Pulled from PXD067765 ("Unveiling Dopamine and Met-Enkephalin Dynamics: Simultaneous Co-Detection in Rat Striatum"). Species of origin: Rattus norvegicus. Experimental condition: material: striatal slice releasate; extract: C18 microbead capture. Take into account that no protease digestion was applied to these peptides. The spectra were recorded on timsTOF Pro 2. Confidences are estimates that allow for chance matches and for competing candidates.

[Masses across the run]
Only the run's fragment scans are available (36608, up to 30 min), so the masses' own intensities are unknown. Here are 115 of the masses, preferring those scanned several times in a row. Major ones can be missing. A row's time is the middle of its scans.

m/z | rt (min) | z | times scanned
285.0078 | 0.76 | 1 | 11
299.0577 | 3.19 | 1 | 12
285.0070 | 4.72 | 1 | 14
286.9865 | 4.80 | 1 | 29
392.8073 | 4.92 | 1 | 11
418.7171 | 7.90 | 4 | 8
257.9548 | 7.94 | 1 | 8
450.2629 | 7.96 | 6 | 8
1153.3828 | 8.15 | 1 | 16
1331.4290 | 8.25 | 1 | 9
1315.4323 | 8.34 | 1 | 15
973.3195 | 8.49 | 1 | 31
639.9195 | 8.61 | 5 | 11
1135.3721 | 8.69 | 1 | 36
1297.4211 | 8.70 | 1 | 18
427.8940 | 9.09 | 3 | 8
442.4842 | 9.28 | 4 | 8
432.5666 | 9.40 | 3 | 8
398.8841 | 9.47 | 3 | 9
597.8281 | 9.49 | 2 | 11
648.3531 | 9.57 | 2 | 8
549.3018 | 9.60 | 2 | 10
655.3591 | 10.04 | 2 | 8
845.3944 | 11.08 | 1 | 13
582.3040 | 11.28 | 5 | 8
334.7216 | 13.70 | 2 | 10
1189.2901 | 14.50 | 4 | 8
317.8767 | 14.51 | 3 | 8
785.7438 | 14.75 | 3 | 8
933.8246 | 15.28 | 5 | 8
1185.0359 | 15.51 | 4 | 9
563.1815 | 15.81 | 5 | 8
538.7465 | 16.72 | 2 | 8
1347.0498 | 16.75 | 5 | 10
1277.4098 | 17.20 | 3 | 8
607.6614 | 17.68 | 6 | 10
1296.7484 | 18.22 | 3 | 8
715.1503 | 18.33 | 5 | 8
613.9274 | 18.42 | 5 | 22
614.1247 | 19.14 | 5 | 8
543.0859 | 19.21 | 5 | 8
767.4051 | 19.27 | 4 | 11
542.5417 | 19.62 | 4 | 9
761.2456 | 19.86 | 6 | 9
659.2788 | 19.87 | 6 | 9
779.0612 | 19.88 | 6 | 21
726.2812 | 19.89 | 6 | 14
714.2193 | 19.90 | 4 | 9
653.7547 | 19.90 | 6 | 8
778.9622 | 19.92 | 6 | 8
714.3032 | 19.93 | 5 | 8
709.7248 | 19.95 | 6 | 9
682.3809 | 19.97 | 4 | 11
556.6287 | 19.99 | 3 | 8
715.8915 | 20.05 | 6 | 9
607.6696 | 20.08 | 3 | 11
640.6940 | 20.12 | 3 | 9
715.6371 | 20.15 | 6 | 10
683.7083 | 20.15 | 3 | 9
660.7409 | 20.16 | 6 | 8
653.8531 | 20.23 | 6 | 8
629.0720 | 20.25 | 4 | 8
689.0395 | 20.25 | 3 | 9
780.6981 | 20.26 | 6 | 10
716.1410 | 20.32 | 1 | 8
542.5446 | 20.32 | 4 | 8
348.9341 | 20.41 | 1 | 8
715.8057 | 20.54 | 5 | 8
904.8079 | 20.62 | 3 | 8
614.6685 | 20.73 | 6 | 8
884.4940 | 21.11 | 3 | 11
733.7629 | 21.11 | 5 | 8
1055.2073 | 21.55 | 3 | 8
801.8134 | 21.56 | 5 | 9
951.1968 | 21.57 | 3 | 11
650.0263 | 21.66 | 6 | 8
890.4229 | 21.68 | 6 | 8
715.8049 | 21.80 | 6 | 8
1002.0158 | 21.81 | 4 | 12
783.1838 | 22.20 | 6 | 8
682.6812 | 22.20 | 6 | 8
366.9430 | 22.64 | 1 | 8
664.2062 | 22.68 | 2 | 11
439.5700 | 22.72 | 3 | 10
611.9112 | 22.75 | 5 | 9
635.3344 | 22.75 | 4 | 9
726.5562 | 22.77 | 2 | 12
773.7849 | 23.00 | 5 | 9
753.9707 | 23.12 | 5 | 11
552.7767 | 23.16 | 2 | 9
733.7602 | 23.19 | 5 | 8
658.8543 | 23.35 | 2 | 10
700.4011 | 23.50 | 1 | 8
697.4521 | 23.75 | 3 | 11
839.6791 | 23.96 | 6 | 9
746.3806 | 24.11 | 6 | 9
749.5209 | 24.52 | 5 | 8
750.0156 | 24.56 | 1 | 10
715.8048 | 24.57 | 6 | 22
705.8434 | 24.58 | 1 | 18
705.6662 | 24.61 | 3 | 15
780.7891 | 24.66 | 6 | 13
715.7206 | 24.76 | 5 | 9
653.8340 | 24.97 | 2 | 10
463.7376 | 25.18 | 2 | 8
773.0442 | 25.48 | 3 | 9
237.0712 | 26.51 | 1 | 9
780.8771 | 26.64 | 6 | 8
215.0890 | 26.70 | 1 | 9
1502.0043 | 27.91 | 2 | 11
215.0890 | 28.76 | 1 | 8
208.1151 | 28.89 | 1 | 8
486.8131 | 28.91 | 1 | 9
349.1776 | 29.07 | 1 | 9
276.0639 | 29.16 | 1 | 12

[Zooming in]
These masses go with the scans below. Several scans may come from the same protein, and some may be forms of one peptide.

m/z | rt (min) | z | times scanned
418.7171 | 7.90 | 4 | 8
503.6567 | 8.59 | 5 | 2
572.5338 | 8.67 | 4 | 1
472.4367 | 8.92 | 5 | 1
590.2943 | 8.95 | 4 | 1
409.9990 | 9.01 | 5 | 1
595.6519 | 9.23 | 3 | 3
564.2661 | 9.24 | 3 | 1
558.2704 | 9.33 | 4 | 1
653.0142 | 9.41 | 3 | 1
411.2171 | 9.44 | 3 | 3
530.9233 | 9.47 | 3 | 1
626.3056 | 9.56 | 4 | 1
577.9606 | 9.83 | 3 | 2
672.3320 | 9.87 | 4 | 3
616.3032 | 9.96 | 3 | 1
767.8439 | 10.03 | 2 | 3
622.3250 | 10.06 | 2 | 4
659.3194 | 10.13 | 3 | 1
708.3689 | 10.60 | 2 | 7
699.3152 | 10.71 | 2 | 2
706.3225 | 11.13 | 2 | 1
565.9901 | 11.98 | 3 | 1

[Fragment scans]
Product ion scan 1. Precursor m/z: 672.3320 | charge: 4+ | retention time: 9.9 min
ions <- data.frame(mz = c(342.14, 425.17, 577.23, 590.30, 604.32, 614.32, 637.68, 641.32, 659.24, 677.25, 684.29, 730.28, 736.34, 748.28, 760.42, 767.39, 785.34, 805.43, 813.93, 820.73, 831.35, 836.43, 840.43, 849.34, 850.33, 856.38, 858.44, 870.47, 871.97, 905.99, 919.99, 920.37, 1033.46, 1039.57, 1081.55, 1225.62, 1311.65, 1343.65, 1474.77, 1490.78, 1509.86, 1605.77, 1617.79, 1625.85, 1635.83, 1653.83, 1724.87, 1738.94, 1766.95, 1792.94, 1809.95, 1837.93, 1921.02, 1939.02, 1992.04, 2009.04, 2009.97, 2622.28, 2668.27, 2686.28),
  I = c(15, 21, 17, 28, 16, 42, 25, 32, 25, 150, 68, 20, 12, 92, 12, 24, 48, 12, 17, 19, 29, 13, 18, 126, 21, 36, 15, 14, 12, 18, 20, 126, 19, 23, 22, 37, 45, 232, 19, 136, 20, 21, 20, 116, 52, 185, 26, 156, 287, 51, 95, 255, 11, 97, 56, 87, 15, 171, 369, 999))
Matches:
1. [Acetyl]-ASQKRPSQRHGSKYLATASTM[Oxidation]DHA: 0.90
From: Myelin basic protein (Mbp, P02688)
Ion assignments:
2686.28 → parent+
1766.95 → b15+
1837.93 → b16+
1343.65 → parent++
1653.83 → b14+
1738.94 → a15+
677.25 → y6+
1490.78 → b13+
849.34 → y8+
920.37 → y9+
1625.85 → a14+
1939.02 → b17+
1809.95 → a16+
748.28 → y7+
684.29 → y7-CH4SO+
1992.04 → b18-H2O+
1635.83 → b14-H2O+
785.34 → y8-CH4SO+
856.38 → y9-CH4SO+
831.35 → y8-H2O+
590.30 → y21++++
659.24 → y6-H2O+
1081.55 → b9+
425.17 → y8++
1605.77 → y15+
850.33 → y8+ M+1
730.28 → y7-H2O+
1033.46 → y10+
820.73 → b22+++
2009.97 → b18+
858.44 → y23+++
342.14 → y3+
1921.02 → b17-H2O+

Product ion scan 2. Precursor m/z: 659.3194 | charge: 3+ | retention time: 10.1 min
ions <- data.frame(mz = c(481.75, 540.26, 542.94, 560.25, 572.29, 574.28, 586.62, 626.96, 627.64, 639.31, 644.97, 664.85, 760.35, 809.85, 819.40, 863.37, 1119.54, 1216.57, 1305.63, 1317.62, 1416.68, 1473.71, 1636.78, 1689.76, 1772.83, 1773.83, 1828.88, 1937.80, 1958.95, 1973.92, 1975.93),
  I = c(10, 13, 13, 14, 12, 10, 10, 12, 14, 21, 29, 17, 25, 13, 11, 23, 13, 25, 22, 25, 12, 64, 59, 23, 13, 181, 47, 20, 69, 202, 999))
Matches:
1. TTHYGSLPQKSQRTQDE: 0.99
From: Myelin basic protein (Mbp, P02688)
Ion assignments:
1975.93 → parent+
1773.83 → y15+
1473.71 → y13+
1636.78 → y14+
1828.88 → b16+
760.35 → b7+
1216.57 → y10+
863.37 → y7+
560.25 → b5+
1119.54 → y9+
1416.68 → y12+

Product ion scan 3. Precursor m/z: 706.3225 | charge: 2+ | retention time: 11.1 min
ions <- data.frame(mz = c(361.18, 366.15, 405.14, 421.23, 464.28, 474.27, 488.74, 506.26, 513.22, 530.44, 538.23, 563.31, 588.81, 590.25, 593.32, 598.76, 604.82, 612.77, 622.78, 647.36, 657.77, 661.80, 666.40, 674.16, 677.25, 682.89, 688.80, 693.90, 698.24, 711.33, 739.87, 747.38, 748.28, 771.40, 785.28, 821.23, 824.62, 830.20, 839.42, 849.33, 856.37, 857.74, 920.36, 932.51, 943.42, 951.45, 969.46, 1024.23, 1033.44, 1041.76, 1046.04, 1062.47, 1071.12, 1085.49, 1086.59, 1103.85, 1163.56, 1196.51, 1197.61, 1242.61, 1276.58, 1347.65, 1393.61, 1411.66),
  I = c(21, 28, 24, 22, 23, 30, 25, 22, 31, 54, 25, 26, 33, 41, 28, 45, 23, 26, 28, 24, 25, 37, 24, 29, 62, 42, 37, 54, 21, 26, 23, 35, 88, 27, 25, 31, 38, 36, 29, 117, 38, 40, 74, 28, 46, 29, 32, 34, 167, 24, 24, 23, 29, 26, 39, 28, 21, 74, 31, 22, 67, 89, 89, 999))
Compared with scan 1, this peptide measures about 1274.67 Da lighter. Recurring here: scan 1's y6+, y7+, y8+, y9+ and y10+.
Matches:
1. SKYLATASTM[Oxidation]DHA: 0.99
From: Myelin basic protein (Mbp, P02688)
Ion assignments:
1033.44 → y10+
849.33 → y8+
748.28 → y7+
1196.51 → y11+
920.36 → y9+
677.25 → y6+
598.76 → y11++
856.37 → y9-CH4SO+
661.80 → b12++
969.46 → y10-CH4SO+
474.27 → b4-H2O+
563.31 → b5+
361.18 → b3-H2O+

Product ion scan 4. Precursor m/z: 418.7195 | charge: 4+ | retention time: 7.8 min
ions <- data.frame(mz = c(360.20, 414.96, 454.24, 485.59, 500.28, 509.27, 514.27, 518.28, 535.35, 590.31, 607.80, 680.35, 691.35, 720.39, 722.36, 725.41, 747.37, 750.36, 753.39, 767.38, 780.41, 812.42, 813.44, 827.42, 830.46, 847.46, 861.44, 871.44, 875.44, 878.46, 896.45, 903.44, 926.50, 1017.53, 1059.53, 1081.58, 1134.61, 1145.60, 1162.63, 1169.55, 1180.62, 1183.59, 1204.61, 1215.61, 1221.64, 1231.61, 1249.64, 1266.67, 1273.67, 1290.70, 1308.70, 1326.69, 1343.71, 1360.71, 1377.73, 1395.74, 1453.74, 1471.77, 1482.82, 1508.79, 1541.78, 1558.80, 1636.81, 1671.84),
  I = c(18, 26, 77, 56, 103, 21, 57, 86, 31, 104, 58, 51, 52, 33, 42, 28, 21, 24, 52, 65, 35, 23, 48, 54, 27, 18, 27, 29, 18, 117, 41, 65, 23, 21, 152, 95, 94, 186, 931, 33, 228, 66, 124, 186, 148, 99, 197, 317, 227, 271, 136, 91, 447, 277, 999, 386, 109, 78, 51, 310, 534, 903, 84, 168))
Matches:
1. [Acetyl]-ASQKRPSQRHGSKY: 0.99
From: Myelin basic protein (Mbp, P02688)
Ion assignments:
1558.80 → y13+
1541.78 → y13-NH3+
1343.71 → y11+
1215.61 → y10+
1671.84 → parent+
1059.53 → y9+
1453.74 → y12-H2O+
1081.58 → b9+
1326.69 → y11-NH3+
1471.77 → y12+
454.24 → y4+
780.41 → b7-NH3+
747.37 → y6+
875.44 → y7+

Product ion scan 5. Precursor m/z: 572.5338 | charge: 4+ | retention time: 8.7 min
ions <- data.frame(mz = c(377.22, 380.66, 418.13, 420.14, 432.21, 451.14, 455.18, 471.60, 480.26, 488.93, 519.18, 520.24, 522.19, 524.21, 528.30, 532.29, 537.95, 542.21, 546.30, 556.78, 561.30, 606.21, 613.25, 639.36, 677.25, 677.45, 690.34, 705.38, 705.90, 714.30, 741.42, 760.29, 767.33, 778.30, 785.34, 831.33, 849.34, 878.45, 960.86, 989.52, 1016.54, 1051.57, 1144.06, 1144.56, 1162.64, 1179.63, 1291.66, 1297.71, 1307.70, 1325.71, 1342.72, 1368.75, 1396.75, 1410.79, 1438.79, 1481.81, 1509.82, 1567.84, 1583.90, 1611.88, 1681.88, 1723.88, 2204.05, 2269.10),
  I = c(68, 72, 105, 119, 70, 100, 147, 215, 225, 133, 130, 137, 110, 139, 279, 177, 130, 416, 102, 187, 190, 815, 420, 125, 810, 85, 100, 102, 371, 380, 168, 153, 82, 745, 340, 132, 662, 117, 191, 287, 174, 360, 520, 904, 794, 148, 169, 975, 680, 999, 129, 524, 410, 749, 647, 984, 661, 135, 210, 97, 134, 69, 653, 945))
Matches:
1. KRPSQRHGSKYLATASTM[Oxidation]DH: 0.90
From: Myelin basic protein (Mbp, P02688)
Ion assignments:
1325.71 → b11+
1481.81 → a13+
1297.71 → a11+
1144.56 → parent++ M+1
606.21 → y5+
677.25 → y6+
1162.64 → b10+
1410.79 → a12+
778.30 → y7+
1307.70 → b11-H2O+
849.34 → y8+
1509.82 → b13+
1438.79 → b12+
1144.06 → parent++
613.25 → y6-CH4SO+
542.21 → y5-CH4SO+
714.30 → y7-CH4SO+
785.34 → y8-CH4SO+
480.26 → b12+++
561.30 → b15+++
1016.54 → b9-H2O+
760.29 → y7-H2O+
455.18 → y4-CH4SO+
1681.88 → b15+
831.33 → y8-H2O+
519.18 → y4+
418.13 → y3+
451.14 → internal STM[Oxidation]D
380.66 → y7-H2O++
377.22 → b6++

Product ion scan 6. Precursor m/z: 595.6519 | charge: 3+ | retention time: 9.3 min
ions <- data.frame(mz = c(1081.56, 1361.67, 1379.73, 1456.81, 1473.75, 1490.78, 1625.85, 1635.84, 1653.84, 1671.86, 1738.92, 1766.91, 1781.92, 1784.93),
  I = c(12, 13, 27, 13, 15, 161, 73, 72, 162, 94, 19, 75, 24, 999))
Relative to scan 4, this peptide measures about 113.08 Da heavier. Shared peaks include scan 4's b9+. Shifted by that mass: scan 4's y11+ to 1456.81 (y12+ here), y13+ to 1671.86 (y14+ here).
Matches:
1. [Acetyl]-ASQKRPSQRHGSKYL: 0.90
From: Myelin basic protein (Mbp, P02688)
Ion assignments:
1784.93 → parent+
1653.84 → b14+
1490.78 → b13+
1671.86 → y14+
1625.85 → a14+
1635.84 → b14-H2O+
1473.75 → b13-NH3+
1456.81 → y12+
1081.56 → b9+

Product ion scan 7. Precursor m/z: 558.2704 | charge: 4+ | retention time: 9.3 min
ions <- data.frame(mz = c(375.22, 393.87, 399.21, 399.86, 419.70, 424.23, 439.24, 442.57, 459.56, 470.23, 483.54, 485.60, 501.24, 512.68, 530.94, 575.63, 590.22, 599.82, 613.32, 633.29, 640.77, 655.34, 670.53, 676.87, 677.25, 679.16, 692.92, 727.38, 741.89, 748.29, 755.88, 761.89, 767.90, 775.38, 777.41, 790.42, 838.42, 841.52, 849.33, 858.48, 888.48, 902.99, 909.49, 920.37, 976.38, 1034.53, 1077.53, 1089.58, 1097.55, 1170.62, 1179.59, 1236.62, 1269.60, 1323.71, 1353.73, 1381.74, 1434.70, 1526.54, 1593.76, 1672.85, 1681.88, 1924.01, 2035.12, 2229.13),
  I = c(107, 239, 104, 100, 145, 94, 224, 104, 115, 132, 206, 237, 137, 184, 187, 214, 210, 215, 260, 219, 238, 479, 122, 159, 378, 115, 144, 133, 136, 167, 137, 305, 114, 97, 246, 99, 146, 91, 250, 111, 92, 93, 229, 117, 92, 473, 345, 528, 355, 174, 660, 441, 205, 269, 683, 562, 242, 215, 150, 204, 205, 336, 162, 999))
Compared with scan 3, the neutral mass is about 818.42 Da heavier. The peaks in common include that scan's y6+, y7+, y8+ and y9+. Moved by the same mass: that scan's b5+ to 1381.74 (b12+ here).
Matches:
1. RPSQRHGSKYLATASTM[Oxidation]DHA: 0.90
From: Myelin basic protein (Mbp, P02688)
Ion assignments:
1353.73 → a12+
1179.59 → b10-H2O+
1381.74 → b12+
677.25 → y6+
849.33 → y8+
777.41 → b14++
590.22 → y5+
748.29 → y7+
741.89 → b13++
920.37 → y9+

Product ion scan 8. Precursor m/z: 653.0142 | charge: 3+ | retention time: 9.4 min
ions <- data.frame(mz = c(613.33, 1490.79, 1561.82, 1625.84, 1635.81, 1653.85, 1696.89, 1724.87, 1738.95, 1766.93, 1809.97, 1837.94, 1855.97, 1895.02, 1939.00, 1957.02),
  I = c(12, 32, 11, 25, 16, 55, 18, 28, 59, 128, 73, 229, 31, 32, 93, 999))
Compared with scan 1, the neutral mass is about 729.28 Da lighter. The peaks in common include scan 1's b13+, b14+ and b15+.
Matches:
1. [Acetyl]-ASQKRPSQRHGSKYLAT: 0.85
2. something unlisted: 0.15
From: Myelin basic protein (Mbp, P02688)
Ion assignments:
1957.02 → parent+
1766.93 → b15+
1738.95 → y15-H2O+
1653.85 → b14+
1490.79 → b13+
1625.84 → a14+

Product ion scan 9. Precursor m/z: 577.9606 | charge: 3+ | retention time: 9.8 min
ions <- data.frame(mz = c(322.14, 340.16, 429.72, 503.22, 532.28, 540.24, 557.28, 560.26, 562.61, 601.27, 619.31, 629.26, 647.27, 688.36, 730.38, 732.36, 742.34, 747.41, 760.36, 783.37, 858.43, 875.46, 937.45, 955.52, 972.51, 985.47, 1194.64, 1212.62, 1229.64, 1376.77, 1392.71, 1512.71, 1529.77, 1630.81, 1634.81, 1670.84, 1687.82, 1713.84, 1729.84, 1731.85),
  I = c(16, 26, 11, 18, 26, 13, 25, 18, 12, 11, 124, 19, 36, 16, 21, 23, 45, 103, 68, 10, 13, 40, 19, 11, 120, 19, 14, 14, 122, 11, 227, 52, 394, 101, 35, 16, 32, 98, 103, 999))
Compared with scan 2, the neutral mass is about 244.08 Da lighter. The peaks in common include scan 2's b7+. Shifted by that mass: scan 2's y7+ to 619.31 (y5+ here), y9+ to 875.46 (y7+ here), y10+ to 972.51 (y8+ here), y13+ to 1229.64 (y11+ here), y14+ to 1392.71 (y12+ here).
Matches:
1. TTHYGSLPQKSQRTQ: 0.99
From: Myelin basic protein (Mbp, P02688)
Ion assignments:
1731.85 → parent+
1529.77 → y13+
1392.71 → y12+
619.31 → y5+
1229.64 → y11+
972.51 → y8+
747.41 → y6+
1630.81 → y14+
760.36 → b7+
742.34 → b7-H2O+
875.46 → y7+
647.27 → b6+
340.16 → b3+
532.28 → y4+
557.28 → b10++
732.36 → a7+
730.38 → y6-NH3+
629.26 → b6-H2O+
985.47 → b9+
503.22 → b4+
322.14 → b3-H2O+
1212.62 → y11-NH3+
858.43 → y7-NH3+
429.72 → y7-NH3++

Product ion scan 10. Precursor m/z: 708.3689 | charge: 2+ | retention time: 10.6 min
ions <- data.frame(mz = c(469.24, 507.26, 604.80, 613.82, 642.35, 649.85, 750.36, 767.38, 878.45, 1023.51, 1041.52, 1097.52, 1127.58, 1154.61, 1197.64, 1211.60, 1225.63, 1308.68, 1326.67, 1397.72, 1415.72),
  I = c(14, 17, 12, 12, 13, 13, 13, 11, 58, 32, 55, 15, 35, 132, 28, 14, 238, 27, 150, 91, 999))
Matches:
1. PSQRHGSKYLATA: 0.99
From: Myelin basic protein (Mbp, P02688)
Ion assignments:
1415.72 → parent+
1225.63 → b11+
1326.67 → b12+
1154.61 → b10+
878.45 → b8+
1041.52 → b9+
1023.51 → b9-H2O+
1197.64 → a11+
1308.68 → b12-H2O+
469.24 → b4+
750.36 → b7+
604.80 → b11-NH3++

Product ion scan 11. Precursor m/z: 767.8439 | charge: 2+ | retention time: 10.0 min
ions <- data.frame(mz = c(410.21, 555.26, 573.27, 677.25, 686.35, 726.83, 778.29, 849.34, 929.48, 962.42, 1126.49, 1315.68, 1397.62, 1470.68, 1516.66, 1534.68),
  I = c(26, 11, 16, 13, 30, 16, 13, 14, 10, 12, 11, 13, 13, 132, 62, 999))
Relative to scan 5, the neutral mass is about 752.43 Da lighter. Shared peaks include that scan's y6+, y7+ and y8+. Moved by the same mass: scan 5's b10+ to 410.21 (b4+ here), b11+ to 573.27 (b5+ here), b12+ to 686.35 (b6+ here).
Matches:
1. HGSKYLATASTM[Oxidation]DH: 0.90
From: Myelin basic protein (Mbp, P02688)
Ion assignments:
1534.68 → parent+
686.35 → b6+
410.21 → b4+
573.27 → b5+
849.34 → y8+
1397.62 → y13+
778.29 → y7+
677.25 → y6+
962.42 → y9+
555.26 → b5-H2O+
929.48 → b9+

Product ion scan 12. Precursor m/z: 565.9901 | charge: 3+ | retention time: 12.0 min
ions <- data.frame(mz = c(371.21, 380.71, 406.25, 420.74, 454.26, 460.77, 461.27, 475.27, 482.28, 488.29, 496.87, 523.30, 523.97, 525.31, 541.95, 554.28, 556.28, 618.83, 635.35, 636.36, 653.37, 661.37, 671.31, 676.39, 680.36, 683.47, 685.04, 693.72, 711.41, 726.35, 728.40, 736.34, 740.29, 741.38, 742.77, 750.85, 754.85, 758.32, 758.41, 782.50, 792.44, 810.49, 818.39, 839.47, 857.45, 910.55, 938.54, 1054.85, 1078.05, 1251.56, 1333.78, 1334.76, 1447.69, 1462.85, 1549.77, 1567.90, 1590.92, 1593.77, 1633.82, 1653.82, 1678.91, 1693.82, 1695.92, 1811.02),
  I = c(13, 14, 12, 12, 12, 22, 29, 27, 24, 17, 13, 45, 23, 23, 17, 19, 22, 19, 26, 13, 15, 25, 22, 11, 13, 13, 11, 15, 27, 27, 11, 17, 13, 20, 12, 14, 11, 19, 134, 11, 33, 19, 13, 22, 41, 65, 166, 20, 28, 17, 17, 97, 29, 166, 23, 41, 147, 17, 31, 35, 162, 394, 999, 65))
Matches:
1. GAPKRGSGKVPWLKQS: 0.99
From: Myelin basic protein (Mbp, P02688)
Ion assignments:
1462.85 → b14+
938.54 → b10+
1590.92 → b15+
758.41 → y6+
1334.76 → b13+
910.55 → a10+
523.30 → y14+++
1567.90 → y14+
857.45 → y7+
461.27 → b10-NH3++
711.41 → b8+
475.27 → y4+
661.37 → y5+
525.31 → internal PWLK
839.47 → b9+
460.77 → b10-H2O++
741.38 → y6-NH3+
653.37 → internal PWLKQ
371.21 → y6-NH3++
636.36 → b7-H2O+
420.74 → y7-NH3++

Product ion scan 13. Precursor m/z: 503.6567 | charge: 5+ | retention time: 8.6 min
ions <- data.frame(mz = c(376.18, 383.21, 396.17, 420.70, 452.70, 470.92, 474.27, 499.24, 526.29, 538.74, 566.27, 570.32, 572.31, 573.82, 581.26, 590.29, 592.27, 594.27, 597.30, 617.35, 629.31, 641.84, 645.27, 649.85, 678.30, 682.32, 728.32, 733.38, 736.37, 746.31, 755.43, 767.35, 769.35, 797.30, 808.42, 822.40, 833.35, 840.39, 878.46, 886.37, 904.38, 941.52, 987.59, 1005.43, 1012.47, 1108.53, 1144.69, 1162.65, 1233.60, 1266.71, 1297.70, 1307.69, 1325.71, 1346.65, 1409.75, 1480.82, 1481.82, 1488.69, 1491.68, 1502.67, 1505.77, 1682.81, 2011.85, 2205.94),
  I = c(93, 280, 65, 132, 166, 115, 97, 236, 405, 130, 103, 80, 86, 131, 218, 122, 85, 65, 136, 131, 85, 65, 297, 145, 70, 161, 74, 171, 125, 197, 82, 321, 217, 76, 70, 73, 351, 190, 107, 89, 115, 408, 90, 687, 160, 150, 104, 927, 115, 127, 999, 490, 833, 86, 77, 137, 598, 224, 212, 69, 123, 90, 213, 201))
Compared with scan 5, this peptide measures about 227.14 Da heavier. Shared peaks include scan 5's b10+ and b11+. Moved by the same mass: scan 5's y3+ to 645.27 (y5+ here), y4+ to 746.31 (y6+ here), y5+ to 833.35 (y7+ here), y6+ to 904.38 (y8+ here), y7+ to 1005.43 (y9+ here).
Matches:
1. KRPSQRHGSKYLATASTM[Oxidation]DHAR: 0.90
From: Myelin basic protein (Mbp, P02688)
Ion assignments:
1297.70 → a11+
1162.65 → b10+
1325.71 → b11+
1005.43 → y9+
1307.69 → b11-H2O+
833.35 → y7+
645.27 → y5+
383.21 → y3+
769.35 → y7-CH4SO+
746.31 → y6+
840.39 → y8-CH4SO+
452.70 → y8++
682.32 → y6-CH4SO+
1012.47 → y10-CH4SO+
420.70 → y8-CH4SO++
538.74 → y10++
904.38 → y8+
474.27 → b8++
886.37 → y8-H2O+
629.31 → parent++++
728.32 → y6-H2O+

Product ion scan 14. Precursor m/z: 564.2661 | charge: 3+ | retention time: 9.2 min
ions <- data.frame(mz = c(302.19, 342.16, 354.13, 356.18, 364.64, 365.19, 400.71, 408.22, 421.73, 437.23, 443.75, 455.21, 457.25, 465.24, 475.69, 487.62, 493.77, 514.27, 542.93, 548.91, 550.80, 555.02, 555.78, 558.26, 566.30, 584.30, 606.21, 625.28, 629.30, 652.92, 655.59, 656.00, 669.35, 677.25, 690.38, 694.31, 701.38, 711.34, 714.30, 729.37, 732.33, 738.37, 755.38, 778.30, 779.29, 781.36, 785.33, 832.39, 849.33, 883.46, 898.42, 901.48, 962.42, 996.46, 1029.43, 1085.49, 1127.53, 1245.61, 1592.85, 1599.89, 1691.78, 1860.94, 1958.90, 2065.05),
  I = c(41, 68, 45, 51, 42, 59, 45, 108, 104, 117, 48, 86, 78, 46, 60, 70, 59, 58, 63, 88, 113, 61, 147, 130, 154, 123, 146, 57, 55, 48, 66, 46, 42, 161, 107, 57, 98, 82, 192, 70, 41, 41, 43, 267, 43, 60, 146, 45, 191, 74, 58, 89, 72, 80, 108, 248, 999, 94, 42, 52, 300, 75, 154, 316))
Compared with scan 11, this peptide measures about 156.10 Da heavier. Recurring here: that scan's y6+, y7+, y8+ and y9+. Moved by the same mass: that scan's b5+ to 729.37 (b6+ here).
Matches:
1. RHGSKYLATASTM[Oxidation]DH: 0.90
From: Myelin basic protein (Mbp, P02688)
Ion assignments:
778.30 → y7+
714.30 → y7-CH4SO+
849.33 → y8+
677.25 → y6+
566.30 → b5+
606.21 → y5+
785.33 → y8-CH4SO+
558.26 → parent-H2O+++
421.73 → b7++
701.38 → a6+
711.34 → b6-H2O+
457.25 → b8++
962.42 → y9+
729.37 → b6+
542.93 → parent-CH4SO+++
365.19 → b6++
898.42 → y9-CH4SO+
356.18 → b6-H2O++
354.13 → y3-CH4SO+
779.29 → y7+ M+1

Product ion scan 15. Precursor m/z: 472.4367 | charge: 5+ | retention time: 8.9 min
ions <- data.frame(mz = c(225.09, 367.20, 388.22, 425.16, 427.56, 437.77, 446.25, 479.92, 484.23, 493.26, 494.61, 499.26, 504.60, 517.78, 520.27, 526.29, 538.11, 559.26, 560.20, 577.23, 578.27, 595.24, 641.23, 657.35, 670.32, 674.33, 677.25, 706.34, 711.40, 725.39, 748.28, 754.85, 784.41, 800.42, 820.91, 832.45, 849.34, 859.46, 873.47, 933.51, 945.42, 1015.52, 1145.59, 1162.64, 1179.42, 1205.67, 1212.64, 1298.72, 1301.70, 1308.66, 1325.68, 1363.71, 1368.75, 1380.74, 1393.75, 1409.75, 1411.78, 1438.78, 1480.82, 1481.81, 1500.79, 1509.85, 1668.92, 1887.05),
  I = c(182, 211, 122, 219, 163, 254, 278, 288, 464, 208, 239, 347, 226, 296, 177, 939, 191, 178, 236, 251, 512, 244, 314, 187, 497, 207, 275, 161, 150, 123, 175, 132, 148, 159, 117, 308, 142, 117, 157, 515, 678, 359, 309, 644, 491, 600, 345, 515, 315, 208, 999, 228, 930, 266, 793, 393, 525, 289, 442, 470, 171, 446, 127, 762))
Against scan 5, this peptide measures about 71.04 Da heavier. Shared peaks include scan 5's b10+, b11+, b12+ and b13+. Shifted by that mass: scan 5's y5+ to 677.25 (y6+ here), y6+ to 748.28 (y7+ here), y7+ to 849.34 (y8+ here).
Matches:
1. KRPSQRHGSKYLATASTM[Oxidation]DHA: 0.90
From: Myelin basic protein (Mbp, P02688)
Ion assignments:
1325.68 → b11+
945.42 → y17++
1162.64 → b10+
1481.81 → a13+
1509.85 → b13+
1145.59 → b10-NH3+
832.45 → b15-H2O++
517.78 → b9++
1438.78 → b12+
677.25 → y6+
425.16 → y8++
1308.66 → b11-NH3+
674.33 → y13-CH4SO++
748.28 → y7+
706.34 → y13++
873.47 → b7-NH3+
711.40 → b12-NH3++
849.34 → y8+
388.22 → b10+++

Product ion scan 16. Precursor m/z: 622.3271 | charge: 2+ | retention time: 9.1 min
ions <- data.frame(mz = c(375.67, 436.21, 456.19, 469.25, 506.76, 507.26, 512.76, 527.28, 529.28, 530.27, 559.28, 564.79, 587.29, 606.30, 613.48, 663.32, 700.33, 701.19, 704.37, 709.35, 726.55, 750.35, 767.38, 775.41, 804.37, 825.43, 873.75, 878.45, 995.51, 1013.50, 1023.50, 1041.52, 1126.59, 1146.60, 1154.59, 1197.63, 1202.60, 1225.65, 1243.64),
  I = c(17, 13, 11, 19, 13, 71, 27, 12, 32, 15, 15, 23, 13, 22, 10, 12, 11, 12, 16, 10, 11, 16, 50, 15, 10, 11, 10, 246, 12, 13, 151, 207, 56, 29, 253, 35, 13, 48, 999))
Against scan 10, this peptide measures about 172.08 Da lighter. Shared peaks include scan 10's b4+, b7+, b8+, b9+ and b10+.
Matches:
1. PSQRHGSKYLA: 0.98
From: Myelin basic protein (Mbp, P02688)
Ion assignments:
1243.64 → parent+
1154.59 → b10+
878.45 → b8+
1041.52 → b9+
1023.50 → b9-H2O+
1126.59 → a10+
1146.60 → y10+
512.76 → b9-NH3++
564.79 → y10-H2O++
606.30 → b5+
469.25 → b4+
375.67 → b7++
750.35 → b7+
530.27 → y9++
775.41 → y7+
436.21 → internal GSKY
663.32 → b6+

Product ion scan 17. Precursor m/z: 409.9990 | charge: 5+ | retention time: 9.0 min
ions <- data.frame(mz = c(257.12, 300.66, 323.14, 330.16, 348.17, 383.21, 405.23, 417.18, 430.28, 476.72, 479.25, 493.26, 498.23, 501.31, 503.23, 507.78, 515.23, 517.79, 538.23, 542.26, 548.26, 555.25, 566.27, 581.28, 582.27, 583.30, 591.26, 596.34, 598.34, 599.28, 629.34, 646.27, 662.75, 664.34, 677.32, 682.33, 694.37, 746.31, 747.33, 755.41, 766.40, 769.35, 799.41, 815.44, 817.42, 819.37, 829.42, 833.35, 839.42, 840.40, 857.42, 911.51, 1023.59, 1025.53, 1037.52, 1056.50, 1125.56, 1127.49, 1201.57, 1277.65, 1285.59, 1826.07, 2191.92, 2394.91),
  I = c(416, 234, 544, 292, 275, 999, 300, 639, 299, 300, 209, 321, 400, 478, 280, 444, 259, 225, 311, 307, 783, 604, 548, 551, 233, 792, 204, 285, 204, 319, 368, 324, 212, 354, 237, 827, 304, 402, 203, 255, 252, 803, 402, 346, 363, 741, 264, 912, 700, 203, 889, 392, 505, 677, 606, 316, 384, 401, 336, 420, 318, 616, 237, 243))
Compared with scan 13, this peptide measures about 468.29 Da lighter. Recurring here: scan 13's y3+, y6+ and y7+. Shifted by that mass: scan 13's b10+ to 694.37 (b6+ here), b11+ to 857.42 (b7+ here).
Matches:
1. QRHGSKYLATASTM[Oxidation]DHAR: 0.99
From: Myelin basic protein (Mbp, P02688)
Ion assignments:
383.21 → y3+
833.35 → y7+
857.42 → b7+
682.33 → y6-CH4SO+
769.35 → y7-CH4SO+
548.26 → b5-H2O+
839.42 → b7-H2O+
417.18 → y7++
555.25 → b15+++
581.28 → y5-CH4SO+
566.27 → b5+
323.14 → y5++
746.31 → y6+
498.23 → y4+
1125.56 → b10-NH3+
542.26 → y15+++
694.37 → b6+
405.23 → b11+++
503.23 → y9++
829.42 → a7+
766.40 → b14-NH3++
677.32 → b6-NH3+
479.25 → b4+
598.34 → b11-H2O++
840.40 → b7-NH3+

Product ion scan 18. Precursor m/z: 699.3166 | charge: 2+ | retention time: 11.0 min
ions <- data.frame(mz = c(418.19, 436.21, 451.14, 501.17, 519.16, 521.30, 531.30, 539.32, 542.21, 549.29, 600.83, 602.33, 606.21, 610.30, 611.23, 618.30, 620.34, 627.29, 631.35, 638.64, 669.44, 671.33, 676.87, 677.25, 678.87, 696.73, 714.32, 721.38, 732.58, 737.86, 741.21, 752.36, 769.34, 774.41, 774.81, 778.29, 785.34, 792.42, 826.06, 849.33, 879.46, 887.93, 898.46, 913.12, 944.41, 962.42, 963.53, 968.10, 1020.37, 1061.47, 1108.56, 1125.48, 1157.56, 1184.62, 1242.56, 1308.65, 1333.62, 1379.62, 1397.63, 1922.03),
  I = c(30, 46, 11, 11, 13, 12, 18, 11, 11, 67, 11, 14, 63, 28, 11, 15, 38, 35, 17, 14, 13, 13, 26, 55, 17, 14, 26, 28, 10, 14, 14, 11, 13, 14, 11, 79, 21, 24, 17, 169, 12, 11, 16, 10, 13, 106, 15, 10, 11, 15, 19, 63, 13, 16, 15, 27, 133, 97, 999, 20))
Compared with scan 11, this peptide measures about 137.05 Da lighter. The peaks in common include that scan's y6+, y7+, y8+ and y9+. Shifted by that mass: scan 11's b5+ to 436.21 (b4+ here), b6+ to 549.29 (b5+ here), b9+ to 792.42 (b8+ here).
Matches:
1. GSKYLATASTM[Oxidation]DH: 0.99
From: Myelin basic protein (Mbp, P02688)
Ion assignments:
1397.63 → parent+
849.33 → y8+
962.42 → y9+
778.29 → y7+
549.29 → b5+
1125.48 → y10+
606.21 → y5+
677.25 → y6+
436.21 → b4+
620.34 → b6+
627.29 → y11++
418.19 → b4-H2O+
721.38 → b7+
792.42 → b8+
785.34 → y8-CH4SO+
531.30 → b5-H2O+
1061.47 → y10-CH4SO+
1242.56 → b12+
774.41 → b8-H2O+
602.33 → b6-H2O+
944.41 → y9-H2O+
879.46 → b9+
521.30 → a5+
451.14 → internal STM[Oxidation]D
542.21 → y5-CH4SO+
501.17 → y4-H2O+

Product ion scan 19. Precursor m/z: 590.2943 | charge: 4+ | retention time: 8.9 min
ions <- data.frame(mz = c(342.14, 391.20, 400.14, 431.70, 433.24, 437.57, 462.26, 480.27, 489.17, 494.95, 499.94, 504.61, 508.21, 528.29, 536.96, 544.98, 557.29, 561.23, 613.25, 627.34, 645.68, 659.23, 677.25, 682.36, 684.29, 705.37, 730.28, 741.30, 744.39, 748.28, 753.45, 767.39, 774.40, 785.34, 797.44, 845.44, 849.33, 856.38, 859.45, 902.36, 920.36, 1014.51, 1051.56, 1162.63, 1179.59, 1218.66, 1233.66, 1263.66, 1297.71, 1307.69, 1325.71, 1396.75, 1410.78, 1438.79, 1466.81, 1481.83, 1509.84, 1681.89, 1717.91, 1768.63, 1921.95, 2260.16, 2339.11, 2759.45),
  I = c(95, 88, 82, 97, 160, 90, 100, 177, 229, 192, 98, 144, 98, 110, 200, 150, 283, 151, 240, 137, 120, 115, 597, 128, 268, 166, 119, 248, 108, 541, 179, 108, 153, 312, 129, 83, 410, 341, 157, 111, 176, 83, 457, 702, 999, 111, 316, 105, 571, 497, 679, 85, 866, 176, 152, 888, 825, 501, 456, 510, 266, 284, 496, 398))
The same neutral mass as scan 15, in a different charge state and at about the same time. Recurring here: scan 15's b10+, b11+, b12+, b13+, y6+, y7+ and y8+.
Matches:
1. KRPSQRHGSKYLATASTM[Oxidation]DHA: 0.90
From: Myelin basic protein (Mbp, P02688)
Ion assignments:
1179.59 → parent++
1481.83 → a13+
1410.78 → a12+
1509.84 → b13+
1162.63 → b10+
1325.71 → b11+
677.25 → y6+
1297.71 → a11+
748.28 → y7+
1681.89 → b15+
1307.69 → b11-H2O+
849.33 → y8+
856.38 → y9-CH4SO+
785.34 → y8-CH4SO+
684.29 → y7-CH4SO+
613.25 → y6-CH4SO+
489.17 → y4+
753.45 → b6+
480.27 → b12+++
920.36 → y9+
1438.79 → b12+
797.44 → b14-NH3++
730.28 → y7-H2O+
659.23 → y6-H2O+
902.36 → y9-H2O+
508.21 → y10-H2O++
342.14 → y3+

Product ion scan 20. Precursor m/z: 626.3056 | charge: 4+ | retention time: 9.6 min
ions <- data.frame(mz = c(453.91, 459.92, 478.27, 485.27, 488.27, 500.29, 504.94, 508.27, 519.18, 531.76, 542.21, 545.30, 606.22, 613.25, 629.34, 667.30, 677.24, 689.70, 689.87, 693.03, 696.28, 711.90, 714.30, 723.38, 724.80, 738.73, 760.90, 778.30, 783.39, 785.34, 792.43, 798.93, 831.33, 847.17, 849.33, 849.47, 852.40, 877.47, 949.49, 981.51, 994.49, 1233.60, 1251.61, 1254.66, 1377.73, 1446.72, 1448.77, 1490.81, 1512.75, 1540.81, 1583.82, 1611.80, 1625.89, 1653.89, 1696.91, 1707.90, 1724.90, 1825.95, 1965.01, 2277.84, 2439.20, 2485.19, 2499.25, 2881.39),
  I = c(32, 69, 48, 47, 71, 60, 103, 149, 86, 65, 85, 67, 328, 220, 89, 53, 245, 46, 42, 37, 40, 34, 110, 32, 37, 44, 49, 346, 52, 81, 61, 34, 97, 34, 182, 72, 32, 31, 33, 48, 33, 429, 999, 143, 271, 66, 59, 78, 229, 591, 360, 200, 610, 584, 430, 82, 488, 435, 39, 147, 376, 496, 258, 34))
Compared with scan 5, the neutral mass is about 215.09 Da heavier. The peaks in common include that scan's y4+, y5+, y6+, y7+ and y8+. Moved by the same mass: that scan's b10+ to 1377.73 (b12+ here), b11+ to 1540.81 (b13+ here), b12+ to 1653.89 (b14+ here), b13+ to 1724.90 (b15+ here).
Matches:
1. SQKRPSQRHGSKYLATASTM[Oxidation]DH: 0.90
From: Myelin basic protein (Mbp, P02688)
Ion assignments:
1251.61 → parent++
1625.89 → a14+
1540.81 → b13+
1653.89 → b14+
1724.90 → b15+
1825.95 → b16+
1696.91 → a15+
778.30 → y7+
606.22 → y5+
1377.73 → b12+
677.24 → y6+
613.25 → y6-CH4SO+
849.33 → y8+
714.30 → y7-CH4SO+
831.33 → y8-H2O+
519.18 → y4+
542.21 → y5-CH4SO+
1707.90 → b15-NH3+
785.34 → y8-CH4SO+
459.92 → b12+++
500.29 → b4+

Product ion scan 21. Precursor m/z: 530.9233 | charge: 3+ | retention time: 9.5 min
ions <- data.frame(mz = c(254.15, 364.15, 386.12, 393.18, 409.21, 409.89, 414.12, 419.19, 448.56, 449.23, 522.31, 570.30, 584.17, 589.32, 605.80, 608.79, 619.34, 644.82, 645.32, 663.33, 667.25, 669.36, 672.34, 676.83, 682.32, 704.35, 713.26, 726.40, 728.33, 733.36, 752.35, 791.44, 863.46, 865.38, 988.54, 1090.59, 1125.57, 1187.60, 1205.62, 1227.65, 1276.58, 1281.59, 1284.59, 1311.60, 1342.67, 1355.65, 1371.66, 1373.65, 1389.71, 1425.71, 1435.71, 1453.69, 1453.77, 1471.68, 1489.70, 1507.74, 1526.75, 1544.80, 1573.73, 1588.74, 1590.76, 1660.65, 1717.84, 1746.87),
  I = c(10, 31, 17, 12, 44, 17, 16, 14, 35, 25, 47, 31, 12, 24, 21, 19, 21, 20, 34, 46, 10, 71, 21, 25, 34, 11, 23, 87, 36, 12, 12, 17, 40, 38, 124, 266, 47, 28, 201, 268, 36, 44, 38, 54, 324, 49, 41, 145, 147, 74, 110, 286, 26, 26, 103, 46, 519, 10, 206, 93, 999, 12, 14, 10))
Matches:
1. TM[Oxidation]DHARHGFLPRH: 0.99
From: Myelin basic protein (Mbp, P02688)
Ion assignments:
1590.76 → parent+
1342.67 → y11+
1227.65 → y10+
1090.59 → y9+
1435.71 → b12+
1489.70 → y12+
726.40 → y6+
1425.71 → y12-CH4SO+
669.36 → y5+
522.31 → y4+
663.33 → y11-NH3++
409.21 → y3+
863.46 → y7+
865.38 → b7+
1471.68 → y12-H2O+
605.80 → y10-NH3++
409.89 → y10+++

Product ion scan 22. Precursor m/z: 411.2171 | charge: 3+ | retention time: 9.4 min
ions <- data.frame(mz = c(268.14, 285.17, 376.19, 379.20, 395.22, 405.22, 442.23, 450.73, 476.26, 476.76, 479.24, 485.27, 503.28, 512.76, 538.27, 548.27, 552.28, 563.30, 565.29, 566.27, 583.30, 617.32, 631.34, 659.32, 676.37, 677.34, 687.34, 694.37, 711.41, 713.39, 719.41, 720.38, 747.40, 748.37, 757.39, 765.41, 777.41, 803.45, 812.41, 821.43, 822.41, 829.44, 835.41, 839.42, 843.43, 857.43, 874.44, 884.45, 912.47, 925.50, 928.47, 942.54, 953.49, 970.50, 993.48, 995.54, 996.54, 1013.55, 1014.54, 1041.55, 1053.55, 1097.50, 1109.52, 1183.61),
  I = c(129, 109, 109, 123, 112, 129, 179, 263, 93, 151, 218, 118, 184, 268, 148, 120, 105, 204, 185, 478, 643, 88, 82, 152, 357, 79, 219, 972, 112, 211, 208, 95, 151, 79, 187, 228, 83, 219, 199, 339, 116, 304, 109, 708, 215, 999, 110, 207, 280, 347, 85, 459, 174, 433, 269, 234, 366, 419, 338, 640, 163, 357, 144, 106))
Compared with scan 10, this peptide measures about 184.09 Da lighter. Moved by the same mass: that scan's b7+ to 566.27 (b5+ here), b8+ to 694.37 (b6+ here), b9+ to 857.43 (b7+ here), b10+ to 970.50 (b8+ here), b11+ to 1041.55 (b9+ here).
Matches:
1. QRHGSKYLATA: 0.90
From: Myelin basic protein (Mbp, P02688)
Ion assignments:
857.43 → b7+
694.37 → b6+
839.42 → b7-H2O+
1041.55 → b9+
566.27 → b5+
970.50 → b8+
1013.55 → a9+
676.37 → b6-H2O+
1014.54 → a9+ M+1
829.44 → a7+
512.76 → b9-NH3++
479.24 → b4+
563.30 → b10-NH3++
953.49 → b8-NH3+
476.76 → b8-H2O++
538.27 → y5+
268.14 → b2-NH3+
405.22 → parent-H2O+++
379.20 → internal SKY
548.27 → b5-H2O+
285.17 → b2+
552.28 → y10++
677.34 → b6-NH3+

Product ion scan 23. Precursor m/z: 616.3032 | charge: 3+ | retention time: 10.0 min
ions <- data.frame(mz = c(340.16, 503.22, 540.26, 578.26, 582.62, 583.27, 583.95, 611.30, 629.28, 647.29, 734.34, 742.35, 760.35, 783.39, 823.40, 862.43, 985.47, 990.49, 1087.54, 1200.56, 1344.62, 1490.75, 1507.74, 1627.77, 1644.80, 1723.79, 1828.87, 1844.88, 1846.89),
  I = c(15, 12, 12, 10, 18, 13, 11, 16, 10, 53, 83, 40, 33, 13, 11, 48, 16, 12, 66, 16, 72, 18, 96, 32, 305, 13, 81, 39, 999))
Relative to scan 9, the neutral mass is about 115.03 Da heavier. Shared peaks include scan 9's b3+, b4+, b7+ and b9+. Shifted by that mass: scan 9's y5+ to 734.34 (y6+ here), y6+ to 862.43 (y7+ here), y7+ to 990.49 (y8+ here), y8+ to 1087.54 (y9+ here), y12+ to 1507.74 (y13+ here).
Matches:
1. TTHYGSLPQKSQRTQD: 0.99
From: Myelin basic protein (Mbp, P02688)
Ion assignments:
1846.89 → parent+
1644.80 → y14+
1507.74 → y13+
734.34 → y6+
1087.54 → y9+
862.43 → y7+
742.35 → b7-H2O+
760.35 → b7+
1627.77 → y14-NH3+
582.62 → y15+++
985.47 → b9+
340.16 → b3+
503.22 → b4+
990.49 → y8+

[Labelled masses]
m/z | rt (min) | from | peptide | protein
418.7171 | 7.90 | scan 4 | [Acetyl]-ASQKRPSQRHGSKY | Mbp
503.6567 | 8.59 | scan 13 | KRPSQRHGSKYLATASTM[Oxidation]DHAR | Mbp
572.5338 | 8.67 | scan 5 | KRPSQRHGSKYLATASTM[Oxidation]DH | Mbp
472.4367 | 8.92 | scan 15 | KRPSQRHGSKYLATASTM[Oxidation]DHA | Mbp
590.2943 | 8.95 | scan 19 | KRPSQRHGSKYLATASTM[Oxidation]DHA | Mbp
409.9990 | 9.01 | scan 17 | QRHGSKYLATASTM[Oxidation]DHAR | Mbp
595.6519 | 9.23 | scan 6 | [Acetyl]-ASQKRPSQRHGSKYL | Mbp
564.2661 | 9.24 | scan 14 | RHGSKYLATASTM[Oxidation]DH | Mbp
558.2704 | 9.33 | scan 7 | RPSQRHGSKYLATASTM[Oxidation]DHA | Mbp
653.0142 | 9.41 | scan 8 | [Acetyl]-ASQKRPSQRHGSKYLAT | Mbp
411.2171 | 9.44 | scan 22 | QRHGSKYLATA | Mbp
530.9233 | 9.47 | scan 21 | TM[Oxidation]DHARHGFLPRH | Mbp
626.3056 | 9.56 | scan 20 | SQKRPSQRHGSKYLATASTM[Oxidation]DH | Mbp
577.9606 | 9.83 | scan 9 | TTHYGSLPQKSQRTQ | Mbp
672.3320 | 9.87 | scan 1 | [Acetyl]-ASQKRPSQRHGSKYLATASTM[Oxidation]DHA | Mbp
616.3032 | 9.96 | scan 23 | TTHYGSLPQKSQRTQD | Mbp
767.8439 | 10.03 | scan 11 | HGSKYLATASTM[Oxidation]DH | Mbp
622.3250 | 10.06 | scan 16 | PSQRHGSKYLA | Mbp
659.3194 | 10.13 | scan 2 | TTHYGSLPQKSQRTQDE | Mbp
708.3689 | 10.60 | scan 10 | PSQRHGSKYLATA | Mbp
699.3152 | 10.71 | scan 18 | GSKYLATASTM[Oxidation]DH | Mbp
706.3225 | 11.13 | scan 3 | SKYLATASTM[Oxidation]DHA | Mbp
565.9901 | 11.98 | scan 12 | GAPKRGSGKVPWLKQS | Mbp

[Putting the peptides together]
- Scans 1, 2, 3, 4, 5, 6, 7, 8, 9, 10, 11, 12, 13, 14, 15, 16, 17, 18, 19, 20, 21, 22 and 23: 22 peptides of Myelin basic protein (Mbp, P02688). These scans cover residues 2-33, 51-66 and 91-107 of its 195 residues.